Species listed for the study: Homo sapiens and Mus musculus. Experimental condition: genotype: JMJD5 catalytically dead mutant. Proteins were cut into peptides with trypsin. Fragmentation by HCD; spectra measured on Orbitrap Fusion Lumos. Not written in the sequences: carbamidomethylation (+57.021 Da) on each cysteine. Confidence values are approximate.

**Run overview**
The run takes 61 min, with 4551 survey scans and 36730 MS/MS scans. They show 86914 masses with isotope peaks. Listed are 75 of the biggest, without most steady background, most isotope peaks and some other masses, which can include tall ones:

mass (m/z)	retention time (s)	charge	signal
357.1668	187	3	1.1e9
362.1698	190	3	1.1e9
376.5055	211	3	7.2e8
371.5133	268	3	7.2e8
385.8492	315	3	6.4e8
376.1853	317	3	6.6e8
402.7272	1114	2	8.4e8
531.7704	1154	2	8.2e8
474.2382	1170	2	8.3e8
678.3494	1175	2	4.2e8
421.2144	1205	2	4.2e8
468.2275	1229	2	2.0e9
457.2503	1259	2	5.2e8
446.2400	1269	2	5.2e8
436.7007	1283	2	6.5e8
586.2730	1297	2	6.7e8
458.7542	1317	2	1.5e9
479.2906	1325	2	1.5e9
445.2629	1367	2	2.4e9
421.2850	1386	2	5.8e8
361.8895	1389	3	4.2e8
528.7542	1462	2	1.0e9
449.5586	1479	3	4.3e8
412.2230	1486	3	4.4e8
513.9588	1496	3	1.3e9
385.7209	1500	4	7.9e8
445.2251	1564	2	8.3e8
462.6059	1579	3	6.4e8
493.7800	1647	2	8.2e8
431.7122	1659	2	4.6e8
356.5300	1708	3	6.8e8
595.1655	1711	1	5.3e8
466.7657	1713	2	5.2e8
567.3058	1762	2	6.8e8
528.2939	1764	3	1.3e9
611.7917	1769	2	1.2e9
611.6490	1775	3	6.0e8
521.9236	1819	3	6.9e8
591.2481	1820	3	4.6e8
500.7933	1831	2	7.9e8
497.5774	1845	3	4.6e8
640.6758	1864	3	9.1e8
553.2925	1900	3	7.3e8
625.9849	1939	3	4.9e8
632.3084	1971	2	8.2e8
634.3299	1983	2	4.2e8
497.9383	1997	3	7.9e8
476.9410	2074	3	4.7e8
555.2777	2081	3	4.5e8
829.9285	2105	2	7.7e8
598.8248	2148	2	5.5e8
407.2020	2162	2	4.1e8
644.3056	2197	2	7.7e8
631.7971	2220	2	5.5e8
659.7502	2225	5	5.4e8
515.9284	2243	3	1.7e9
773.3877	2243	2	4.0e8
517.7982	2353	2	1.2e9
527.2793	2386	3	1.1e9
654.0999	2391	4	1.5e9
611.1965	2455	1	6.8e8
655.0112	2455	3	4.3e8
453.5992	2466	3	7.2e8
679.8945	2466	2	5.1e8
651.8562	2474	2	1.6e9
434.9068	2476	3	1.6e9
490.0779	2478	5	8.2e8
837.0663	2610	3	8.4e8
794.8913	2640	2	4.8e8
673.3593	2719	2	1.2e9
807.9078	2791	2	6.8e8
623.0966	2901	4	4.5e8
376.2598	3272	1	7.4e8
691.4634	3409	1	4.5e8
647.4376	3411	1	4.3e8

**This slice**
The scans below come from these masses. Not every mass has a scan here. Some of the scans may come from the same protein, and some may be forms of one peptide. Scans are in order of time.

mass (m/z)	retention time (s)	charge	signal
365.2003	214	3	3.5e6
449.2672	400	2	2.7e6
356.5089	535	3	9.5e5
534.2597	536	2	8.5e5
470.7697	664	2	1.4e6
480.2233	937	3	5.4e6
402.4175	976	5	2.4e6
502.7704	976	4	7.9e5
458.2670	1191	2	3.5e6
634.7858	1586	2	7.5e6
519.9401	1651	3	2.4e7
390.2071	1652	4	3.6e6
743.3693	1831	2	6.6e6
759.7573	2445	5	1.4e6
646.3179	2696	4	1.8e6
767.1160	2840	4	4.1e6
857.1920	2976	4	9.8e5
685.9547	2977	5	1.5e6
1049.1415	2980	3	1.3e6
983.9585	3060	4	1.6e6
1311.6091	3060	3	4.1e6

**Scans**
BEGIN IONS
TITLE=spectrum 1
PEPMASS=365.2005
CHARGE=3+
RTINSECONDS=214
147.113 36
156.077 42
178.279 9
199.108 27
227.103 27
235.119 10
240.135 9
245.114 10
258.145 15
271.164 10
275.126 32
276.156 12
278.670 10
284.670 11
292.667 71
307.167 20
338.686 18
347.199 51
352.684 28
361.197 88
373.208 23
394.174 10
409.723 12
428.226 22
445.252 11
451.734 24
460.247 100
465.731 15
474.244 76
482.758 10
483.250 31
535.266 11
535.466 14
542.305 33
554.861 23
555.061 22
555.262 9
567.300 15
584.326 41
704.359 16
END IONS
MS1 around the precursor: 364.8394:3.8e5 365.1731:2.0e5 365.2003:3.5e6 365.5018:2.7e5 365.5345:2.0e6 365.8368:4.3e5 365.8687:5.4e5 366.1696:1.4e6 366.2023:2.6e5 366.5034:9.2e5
Best hit: RAAERHPEK
P(correct): 99%
Explained peaks: y1 = 147.113; int PE-CO = 199.108; int PE = 227.103; int HP = 235.119; y2-H2O = 258.145; y2 = 276.156; b5++ = 292.667; b6-NH3++ = 352.684; b6++ = 361.197; y3 = 373.208; b7++ = 409.723; b4 = 428.226; b8-NH3++ = 465.731; b8++ = 474.244; b5-NH3 = 567.300; b5 = 584.326; b6-NH3 = 704.359

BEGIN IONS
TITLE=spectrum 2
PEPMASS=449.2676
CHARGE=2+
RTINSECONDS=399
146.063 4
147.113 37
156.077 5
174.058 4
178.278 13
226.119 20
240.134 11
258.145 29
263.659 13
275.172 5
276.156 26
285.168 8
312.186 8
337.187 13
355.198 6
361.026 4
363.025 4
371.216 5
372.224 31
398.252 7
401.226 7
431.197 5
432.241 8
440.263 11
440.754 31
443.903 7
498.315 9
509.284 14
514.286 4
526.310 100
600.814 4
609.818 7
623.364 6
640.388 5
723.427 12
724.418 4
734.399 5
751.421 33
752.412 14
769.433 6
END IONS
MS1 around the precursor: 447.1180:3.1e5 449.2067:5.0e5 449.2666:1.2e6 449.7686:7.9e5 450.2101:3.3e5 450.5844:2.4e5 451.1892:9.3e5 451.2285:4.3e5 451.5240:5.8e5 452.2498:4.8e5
Best hit: QRIQPQK
P(correct): 95%
Explained peaks: y1 = 147.113; int QP = 226.119; y2-NH3 = 258.145; b4++ = 263.659; y2 = 275.172; b2 = 285.168; b5++ = 312.186; y3-NH3 = 355.198; y3 = 372.224; b3 = 398.252; precursor-H2O++ = 440.263; precursor-NH3++ = 440.754; a4 = 498.315; b4-NH3 = 509.284; b4 = 526.310; b5 = 623.364; a6 = 723.427; b6-NH3 = 734.399; b6 = 751.421

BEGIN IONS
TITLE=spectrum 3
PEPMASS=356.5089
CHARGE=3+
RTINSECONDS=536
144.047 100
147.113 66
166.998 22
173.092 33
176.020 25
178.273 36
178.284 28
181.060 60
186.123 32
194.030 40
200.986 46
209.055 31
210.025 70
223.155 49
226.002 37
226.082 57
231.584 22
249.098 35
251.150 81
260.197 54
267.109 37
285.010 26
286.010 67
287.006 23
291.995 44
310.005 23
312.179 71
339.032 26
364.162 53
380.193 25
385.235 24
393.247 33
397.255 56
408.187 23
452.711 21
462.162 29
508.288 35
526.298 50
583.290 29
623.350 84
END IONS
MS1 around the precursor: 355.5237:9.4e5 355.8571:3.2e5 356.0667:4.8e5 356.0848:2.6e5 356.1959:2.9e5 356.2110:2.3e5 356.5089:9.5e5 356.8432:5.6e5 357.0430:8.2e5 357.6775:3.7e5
Best hit: ENNSPEHLK
P(correct): 99%
Explained peaks: y1 = 147.113; b2-H2O = 226.082; y2 = 260.197; y5++ = 312.179; int PEH = 364.162; int EHL = 380.193; y3 = 397.255; y4-H2O = 508.288; y4 = 526.298; y5 = 623.350

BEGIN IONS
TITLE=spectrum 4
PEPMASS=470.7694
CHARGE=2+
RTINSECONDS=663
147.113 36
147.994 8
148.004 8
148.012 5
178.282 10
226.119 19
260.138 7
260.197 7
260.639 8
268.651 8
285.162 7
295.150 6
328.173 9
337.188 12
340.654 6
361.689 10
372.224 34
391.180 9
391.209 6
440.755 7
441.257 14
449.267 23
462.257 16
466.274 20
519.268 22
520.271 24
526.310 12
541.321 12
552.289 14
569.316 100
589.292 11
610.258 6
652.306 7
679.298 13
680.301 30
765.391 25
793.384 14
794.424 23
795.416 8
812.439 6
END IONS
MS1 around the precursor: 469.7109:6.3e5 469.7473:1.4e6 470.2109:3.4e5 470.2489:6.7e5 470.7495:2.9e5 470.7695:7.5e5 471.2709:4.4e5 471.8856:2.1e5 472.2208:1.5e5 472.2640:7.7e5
Compared with scan 2, this peptide measures about 43.00 Da heavier. Recurring here: that scan's y1 and y3. Shifted by that mass, divided by the ion's charge: scan 2's b2 to 328.173, b3 to 441.257, b4 to 569.316, b4++ to 285.162, b6 to 794.424.
Best hit: (+43.01)-QRIQPQK
P(correct): 75%
Lower-ranked matches: NRGLQPQK (prob. 5%)
More than one sequence is compatible with the scan.
Explained peaks, taking the likeliest candidate: y1 = 147.113; int QP = 226.119; b4++ = 285.162; b2 = 328.173; y3 = 372.224; b3 = 441.257; precursor-NH3++ = 462.257; a4 = 541.321; b4-NH3 = 552.289; b4 = 569.316; b6 = 794.424

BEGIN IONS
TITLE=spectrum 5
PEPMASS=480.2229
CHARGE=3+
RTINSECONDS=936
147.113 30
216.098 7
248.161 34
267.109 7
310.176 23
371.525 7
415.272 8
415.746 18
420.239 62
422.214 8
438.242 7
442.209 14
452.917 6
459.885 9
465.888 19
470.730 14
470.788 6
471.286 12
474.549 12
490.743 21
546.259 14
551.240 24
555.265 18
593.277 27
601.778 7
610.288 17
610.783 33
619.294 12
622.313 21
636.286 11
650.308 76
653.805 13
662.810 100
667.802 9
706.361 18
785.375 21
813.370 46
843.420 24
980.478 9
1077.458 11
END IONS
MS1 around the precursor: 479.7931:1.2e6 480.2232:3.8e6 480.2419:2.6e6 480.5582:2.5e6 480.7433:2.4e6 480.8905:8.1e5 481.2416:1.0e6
Best hit: (+43.01)-ASQEHHLSEETK
P(correct): 80%
Explained peaks: y1 = 147.113; int SQ = 216.098; y2 = 248.161; int EH = 267.109; y7++ = 422.214; y11+++ = 442.209; precursor-NH3+++ = 474.549; y8++ = 490.743; y9-H2O++ = 546.259; y9++ = 555.265; y5 = 593.277; y10-H2O++ = 610.288; y10-NH3++ = 610.783; y10++ = 619.294; y11-H2O++ = 653.805; y11++ = 662.810; y6 = 706.361; y7 = 843.420; y8 = 980.478

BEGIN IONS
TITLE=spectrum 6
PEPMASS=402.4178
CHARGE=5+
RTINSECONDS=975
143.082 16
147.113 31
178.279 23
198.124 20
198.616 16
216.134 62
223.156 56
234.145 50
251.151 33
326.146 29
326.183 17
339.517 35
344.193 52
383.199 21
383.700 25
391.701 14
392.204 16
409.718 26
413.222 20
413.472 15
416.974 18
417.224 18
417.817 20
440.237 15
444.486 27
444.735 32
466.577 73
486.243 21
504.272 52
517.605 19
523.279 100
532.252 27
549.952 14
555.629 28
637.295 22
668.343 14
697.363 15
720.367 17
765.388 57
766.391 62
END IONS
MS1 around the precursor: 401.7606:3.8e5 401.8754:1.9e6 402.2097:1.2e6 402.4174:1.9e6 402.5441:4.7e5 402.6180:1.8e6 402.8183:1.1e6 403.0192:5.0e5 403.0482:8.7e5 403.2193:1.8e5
Best hit: SKQPGLARSQHNRWAGSK
P(correct): 90%
Explained peaks: y1 = 147.113; b2-H2O = 198.124; b2 = 216.134; y2 = 234.145; b3-H2O = 326.183; b3 = 344.193; y7++ = 409.718; y12+++ = 466.577; y13+++ = 504.272; y14+++ = 523.279; y15+++ = 555.629

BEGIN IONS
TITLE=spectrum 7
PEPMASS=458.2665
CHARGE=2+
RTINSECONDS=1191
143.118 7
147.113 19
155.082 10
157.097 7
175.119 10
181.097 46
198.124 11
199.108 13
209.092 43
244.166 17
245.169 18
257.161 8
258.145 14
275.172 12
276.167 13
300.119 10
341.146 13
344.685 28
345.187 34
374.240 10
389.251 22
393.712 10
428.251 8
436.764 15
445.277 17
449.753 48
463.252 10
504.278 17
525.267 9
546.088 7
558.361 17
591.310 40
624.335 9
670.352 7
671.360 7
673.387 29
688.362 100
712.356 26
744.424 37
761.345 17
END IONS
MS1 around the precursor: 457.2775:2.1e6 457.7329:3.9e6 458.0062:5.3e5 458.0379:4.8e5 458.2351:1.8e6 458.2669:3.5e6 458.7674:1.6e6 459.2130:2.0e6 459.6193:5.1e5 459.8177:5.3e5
Best hit: (+43.01)-KADLAVQK
P(correct): 90%
Explained peaks: y1 = 147.113; y2-H2O = 257.161; y2-NH3 = 258.145; y2 = 275.172; b3-NH3 = 341.146; y3 = 374.240; y4-NH3 = 428.251; y4 = 445.277; precursor-NH3++ = 449.753; b5-NH3 = 525.267; y5 = 558.361; b6-NH3 = 624.335; y6 = 673.387; y7 = 744.424

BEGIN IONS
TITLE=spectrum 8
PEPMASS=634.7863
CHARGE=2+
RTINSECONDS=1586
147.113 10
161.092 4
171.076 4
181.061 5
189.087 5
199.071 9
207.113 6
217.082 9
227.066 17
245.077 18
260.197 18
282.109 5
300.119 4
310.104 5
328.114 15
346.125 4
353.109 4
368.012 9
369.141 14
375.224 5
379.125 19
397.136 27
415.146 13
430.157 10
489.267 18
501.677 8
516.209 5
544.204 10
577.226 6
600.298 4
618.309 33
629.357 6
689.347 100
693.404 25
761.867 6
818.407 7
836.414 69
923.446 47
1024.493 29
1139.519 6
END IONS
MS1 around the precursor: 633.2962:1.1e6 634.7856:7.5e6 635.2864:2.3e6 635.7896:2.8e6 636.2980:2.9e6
Best hit: EDTSFAENDIK
P(correct): 99%
Explained peaks: y1 = 147.113; int TS-CO = 161.092; int TS-H2O = 171.076; int TS = 189.087; a2 = 217.082; b2-H2O = 227.066; b2 = 245.077; y2 = 260.197; b3-H2O = 328.114; b3 = 346.125; y3 = 375.224; b4-H2O = 415.146; int AEND = 430.157; y4 = 489.267; y5-H2O = 600.298; y5 = 618.309; y6 = 689.347; y7-H2O = 818.407; y7 = 836.414; y8 = 923.446; y9 = 1024.493; y10 = 1139.519

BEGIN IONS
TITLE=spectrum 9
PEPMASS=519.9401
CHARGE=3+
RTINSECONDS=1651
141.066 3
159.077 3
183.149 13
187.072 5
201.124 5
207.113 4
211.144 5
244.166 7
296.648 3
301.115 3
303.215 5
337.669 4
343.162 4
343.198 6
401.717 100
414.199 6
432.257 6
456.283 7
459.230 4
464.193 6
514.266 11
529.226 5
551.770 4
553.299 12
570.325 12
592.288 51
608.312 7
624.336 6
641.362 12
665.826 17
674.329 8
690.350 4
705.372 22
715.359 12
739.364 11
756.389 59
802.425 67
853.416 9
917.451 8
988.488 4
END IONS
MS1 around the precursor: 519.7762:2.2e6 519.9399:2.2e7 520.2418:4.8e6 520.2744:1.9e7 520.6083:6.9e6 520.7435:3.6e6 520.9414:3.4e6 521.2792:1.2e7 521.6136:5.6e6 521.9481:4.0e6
Best hit: KVDLNADPLCERK
P(correct): 99%
Explained peaks: int AD-CO = 159.077; int AD = 187.072; b2-NH3 = 211.144; y4++ = 296.648; int NAD = 301.115; y2 = 303.215; int DLN = 343.162; b3 = 343.198; y6++ = 401.717; int DLNA = 414.199; y3 = 432.257; b4 = 456.283; y7++ = 459.230; precursor-NH3+++ = 514.266; y9++ = 551.770; b5-NH3 = 553.299; b5 = 570.325; y4 = 592.288; y10++ = 608.312; b6-NH3 = 624.336; b6 = 641.362; y11++ = 665.826; y5 = 705.372; y12++ = 715.359; b7-NH3 = 739.364; b7 = 756.389; y6 = 802.425; y7 = 917.451; y8 = 988.488

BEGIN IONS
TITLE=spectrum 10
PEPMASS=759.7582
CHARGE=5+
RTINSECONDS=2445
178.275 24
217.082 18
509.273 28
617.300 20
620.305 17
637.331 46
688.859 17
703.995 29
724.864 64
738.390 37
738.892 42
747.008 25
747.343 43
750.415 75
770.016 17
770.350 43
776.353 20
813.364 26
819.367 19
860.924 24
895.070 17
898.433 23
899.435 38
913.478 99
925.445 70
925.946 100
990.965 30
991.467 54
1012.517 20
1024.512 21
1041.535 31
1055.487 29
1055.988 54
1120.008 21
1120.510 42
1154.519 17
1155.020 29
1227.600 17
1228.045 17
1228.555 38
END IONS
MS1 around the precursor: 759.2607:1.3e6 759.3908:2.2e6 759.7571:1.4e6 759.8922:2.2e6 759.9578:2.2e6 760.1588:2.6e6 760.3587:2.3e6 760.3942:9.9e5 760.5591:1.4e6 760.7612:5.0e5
Best hit: YPLGHEVNHSRETSIEMEESELDAQYLQNTFK
P(correct): 90%
Explained peaks: int ES = 217.082; y4 = 509.273; b16+++ = 617.300; y5-NH3 = 620.305; y5 = 637.331; b18+++ = 703.995; b19+++ = 747.008; b19+++ M+1 = 747.343; y6 = 750.415; b15++ = 860.924; b23+++ = 895.070; y7 = 913.478; b16++ = 925.445; b16++ M+1 = 925.946; b17++ = 990.965; b17++ M+1 = 991.467; y8-NH3 = 1024.512; y8 = 1041.535; b18++ = 1055.487; b18++ M+1 = 1055.988; b19++ = 1120.008; b19++ M+1 = 1120.510; b20-H2O++ = 1154.519; b20-NH3++ = 1155.020; y10 = 1227.600; b21++ = 1228.045; b21++ M+1 = 1228.555

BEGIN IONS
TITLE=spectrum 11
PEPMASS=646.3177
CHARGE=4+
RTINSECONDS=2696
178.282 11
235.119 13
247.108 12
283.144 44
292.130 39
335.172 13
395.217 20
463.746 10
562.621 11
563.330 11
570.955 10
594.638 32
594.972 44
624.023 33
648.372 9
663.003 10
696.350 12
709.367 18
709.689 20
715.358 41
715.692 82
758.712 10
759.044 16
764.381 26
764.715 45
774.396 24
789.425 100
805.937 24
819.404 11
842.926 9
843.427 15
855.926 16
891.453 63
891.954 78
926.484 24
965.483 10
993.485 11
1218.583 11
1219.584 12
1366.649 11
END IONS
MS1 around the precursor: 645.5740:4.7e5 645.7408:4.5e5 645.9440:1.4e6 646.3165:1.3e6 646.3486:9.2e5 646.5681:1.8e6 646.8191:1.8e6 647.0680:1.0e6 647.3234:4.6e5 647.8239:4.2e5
Best hit: GAYFGTGFPHMLFMVHPEYRPK
P(correct): 99%
Explained peaks: int PH = 235.119; b3 = 292.130; y6++ = 395.217; y7++ = 463.746; y4 = 563.330; y14+++ = 594.638; y14+++ M+1 = 594.972; y17+++ = 696.350; y18+++ = 715.358; y18+++ M+1 = 715.692; y19+++ = 764.381; y19+++ M+1 = 764.715; y12++ = 774.396; y6 = 789.425; y13++ = 842.926; y13++ M+1 = 843.427; y14++ = 891.453; y14++ M+1 = 891.954; y7 = 926.484; b21++ = 1218.583

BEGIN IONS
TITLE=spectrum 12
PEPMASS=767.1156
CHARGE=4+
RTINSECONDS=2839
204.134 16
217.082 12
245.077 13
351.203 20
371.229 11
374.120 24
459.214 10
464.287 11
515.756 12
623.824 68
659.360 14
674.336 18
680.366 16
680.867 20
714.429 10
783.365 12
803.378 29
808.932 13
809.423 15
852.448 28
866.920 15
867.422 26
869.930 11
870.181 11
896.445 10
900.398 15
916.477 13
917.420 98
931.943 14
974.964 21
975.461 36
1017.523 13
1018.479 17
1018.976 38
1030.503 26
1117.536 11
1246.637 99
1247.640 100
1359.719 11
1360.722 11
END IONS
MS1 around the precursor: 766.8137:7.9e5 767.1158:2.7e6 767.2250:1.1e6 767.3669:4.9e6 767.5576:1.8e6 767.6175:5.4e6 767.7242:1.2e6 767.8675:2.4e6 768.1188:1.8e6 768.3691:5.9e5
Best hit: KLESSEENLSSEDEELPCFQHLLFGK
P(correct): 99%
Explained peaks: y2 = 204.134; int ES = 217.082; int ED = 245.077; y3 = 351.203; b3 = 371.229; int EDE = 374.120; b8++ = 459.214; y4 = 464.287; b9++ = 515.756; y10++ = 623.824; b6 = 674.336; y11++ = 680.366; y11++ M+1 = 680.867; y6 = 714.429; int PCFQHL = 783.365; b7 = 803.378; y14++ = 866.920; y14++ M+1 = 867.422; b8-NH3 = 900.398; b8 = 917.420; y16++ = 974.964; y16++ M+1 = 975.461; y17++ = 1018.479; y17++ M+1 = 1018.976; b9 = 1030.503; b10 = 1117.536; y10 = 1246.637; y10 M+1 = 1247.640; y11 = 1359.719; y11 M+1 = 1360.722

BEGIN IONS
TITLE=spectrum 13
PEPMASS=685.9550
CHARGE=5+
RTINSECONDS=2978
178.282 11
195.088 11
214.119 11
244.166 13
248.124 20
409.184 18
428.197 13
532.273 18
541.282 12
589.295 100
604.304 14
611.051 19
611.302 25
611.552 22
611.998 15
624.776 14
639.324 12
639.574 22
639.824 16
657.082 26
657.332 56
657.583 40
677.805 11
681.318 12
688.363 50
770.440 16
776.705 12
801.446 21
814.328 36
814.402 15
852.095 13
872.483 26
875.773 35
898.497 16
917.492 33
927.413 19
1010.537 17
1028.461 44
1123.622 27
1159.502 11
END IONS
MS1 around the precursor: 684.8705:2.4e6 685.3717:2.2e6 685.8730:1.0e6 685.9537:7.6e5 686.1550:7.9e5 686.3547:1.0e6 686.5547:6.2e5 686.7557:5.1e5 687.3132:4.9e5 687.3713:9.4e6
Best hit: GHLDHEQVGSMGLVEMLHRSNLLALVGGGSSPK
P(correct): 90%
Explained peaks: b2 = 195.088; int VGG = 214.119; y2 = 244.166; b7++ = 409.184; y6 = 532.273; y7 = 589.295; b12++ = 624.776; b13++ = 681.318; y8 = 688.363; b21+++ = 776.705; y9 = 801.446; b22+++ = 814.402; b23+++ = 852.095; y10 = 872.483; b24+++ = 875.773

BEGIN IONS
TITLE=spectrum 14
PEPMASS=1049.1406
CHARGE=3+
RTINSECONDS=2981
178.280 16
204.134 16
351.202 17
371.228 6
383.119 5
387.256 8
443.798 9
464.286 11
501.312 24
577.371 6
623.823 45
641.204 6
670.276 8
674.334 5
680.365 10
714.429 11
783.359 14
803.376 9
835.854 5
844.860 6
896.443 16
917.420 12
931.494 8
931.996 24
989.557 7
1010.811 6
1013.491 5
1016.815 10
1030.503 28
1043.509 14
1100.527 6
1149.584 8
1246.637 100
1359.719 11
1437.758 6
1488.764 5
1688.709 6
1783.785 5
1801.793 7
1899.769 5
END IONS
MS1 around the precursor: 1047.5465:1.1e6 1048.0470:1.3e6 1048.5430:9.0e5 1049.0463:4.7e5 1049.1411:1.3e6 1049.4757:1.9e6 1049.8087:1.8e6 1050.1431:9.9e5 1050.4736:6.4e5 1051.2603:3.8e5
Relative to scan 12, this peptide measures about 79.97 Da heavier. Recurring here: that scan's y2, y3, y4, y6, y10, y10++, y11 and y11++.
Best hit: KLESSEENLSS(+79.97)EDEELPCFQHLLFGK
P(correct): 50%
Lower-ranked matches: KLESSEENLS(+79.97)SEDEELPCFQHLLFGK (prob. 45%)
These differ only in where the modification sits.
Explained peaks, taking the likeliest candidate: y2 = 204.134; y3 = 351.202; b3 = 371.228; y4 = 464.286; y5 = 577.371; y10++ = 623.823; int PCFQH = 670.276; b6 = 674.334; y11++ = 680.365; y6 = 714.429; int PCFQHL = 783.359; b7 = 803.376; b15-H3PO4++ = 844.860; b8 = 917.420; y8 = 989.557; b9 = 1030.503; y9 = 1149.584; y10 = 1246.637; y11 = 1359.719; y12 = 1488.764; b15-H3PO4 = 1688.709; b16-H3PO4 = 1801.793; b16 = 1899.769

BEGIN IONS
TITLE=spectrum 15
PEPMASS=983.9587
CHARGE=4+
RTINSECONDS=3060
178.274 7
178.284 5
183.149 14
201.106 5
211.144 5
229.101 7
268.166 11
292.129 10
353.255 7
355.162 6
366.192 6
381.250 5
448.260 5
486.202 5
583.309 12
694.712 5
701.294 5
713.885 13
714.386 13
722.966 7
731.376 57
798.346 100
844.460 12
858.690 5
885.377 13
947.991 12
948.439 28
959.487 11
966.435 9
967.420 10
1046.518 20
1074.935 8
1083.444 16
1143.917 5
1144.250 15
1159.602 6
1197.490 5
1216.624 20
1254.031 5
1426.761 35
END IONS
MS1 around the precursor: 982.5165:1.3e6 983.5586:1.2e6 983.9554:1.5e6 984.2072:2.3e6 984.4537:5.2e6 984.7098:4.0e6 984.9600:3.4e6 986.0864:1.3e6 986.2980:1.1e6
Best hit: YQQGDFGYCPRVYCENQPMLPIGLSDIPGEAMVK
P(correct): 90%
Explained peaks: int LP-CO = 183.149; int PM-CO = 201.106; int LP = 211.144; int PM = 229.101; int PIG = 268.166; b2 = 292.129; int PGEA = 355.162; y7++ = 366.192; int LPIG = 381.250; y4 = 448.260; int PGEAM = 486.202; int PIGLSD = 583.309; y14++ = 713.885; y14++ M+1 = 714.386; y7 = 731.376; y8 = 844.460; y9 = 959.487; y10 = 1046.518; b17-NH3++ = 1074.935; b17++ = 1083.444; y11 = 1159.602; b19++ = 1197.490; y12 = 1216.624; b20++ = 1254.031; y14 = 1426.761

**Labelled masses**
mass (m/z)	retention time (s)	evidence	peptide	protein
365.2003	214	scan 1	RAAERHPEK	BRCA1
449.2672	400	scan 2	QRIQPQK	BRCA1
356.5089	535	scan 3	ENNSPEHLK	BRCA1
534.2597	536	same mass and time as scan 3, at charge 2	ENNSPEHLK	BRCA1
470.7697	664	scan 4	(+43.01)-QRIQPQK (uncertain)	BRCA1, if the peptide is right
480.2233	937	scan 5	(+43.01)-ASQEHHLSEETK (uncertain)	BRCA1, if the peptide is right
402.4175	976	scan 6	SKQPGLARSQHNRWAGSK	BRCA1
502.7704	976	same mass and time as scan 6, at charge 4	SKQPGLARSQHNRWAGSK	BRCA1
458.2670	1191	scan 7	(+43.01)-KADLAVQK	BRCA1
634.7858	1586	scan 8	EDTSFAENDIK	BRCA1
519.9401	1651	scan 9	KVDLNADPLCERK	BRCA1
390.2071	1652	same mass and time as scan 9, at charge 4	KVDLNADPLCERK	BRCA1
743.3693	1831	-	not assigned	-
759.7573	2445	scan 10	YPLGHEVNHSRETSIEMEESELDAQYLQNTFK	BRCA1
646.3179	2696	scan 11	GAYFGTGFPHMLFMVHPEYRPK	CSNK2B
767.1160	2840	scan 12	KLESSEENLSSEDEELPCFQHLLFGK	BRCA1
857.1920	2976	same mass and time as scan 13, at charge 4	GHLDHEQVGSMGLVEMLHRSNLLALVGGGSSPK	WDR45
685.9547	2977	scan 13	GHLDHEQVGSMGLVEMLHRSNLLALVGGGSSPK	WDR45
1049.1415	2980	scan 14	KLESSEENLSS(+79.97)EDEELPCFQHLLFGK (site uncertain)	BRCA1
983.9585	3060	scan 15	YQQGDFGYCPRVYCENQPMLPIGLSDIPGEAMVK	CSNK2B
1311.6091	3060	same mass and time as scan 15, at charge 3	YQQGDFGYCPRVYCENQPMLPIGLSDIPGEAMVK	CSNK2B

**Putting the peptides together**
- Scans 1, 2, 3, 6, 7, 8, 9, 10, 12 and 14: 9 peptides of Breast cancer type 1 susceptibility protein (BRCA1, P38398). These scans cover residues 111-119, 169-175, 252-260, 308-325, 339-351, 520-527, 831-862, 1161-1171 and 1208-1233 of its 1863 residues. Scans 4 and 5 may belong here too.
- Scans 11 and 15: 2 peptides of Casein kinase II subunit beta (CSNK2B, P67870). These scans cover residues 101-134 and 156-177 of its 215 residues.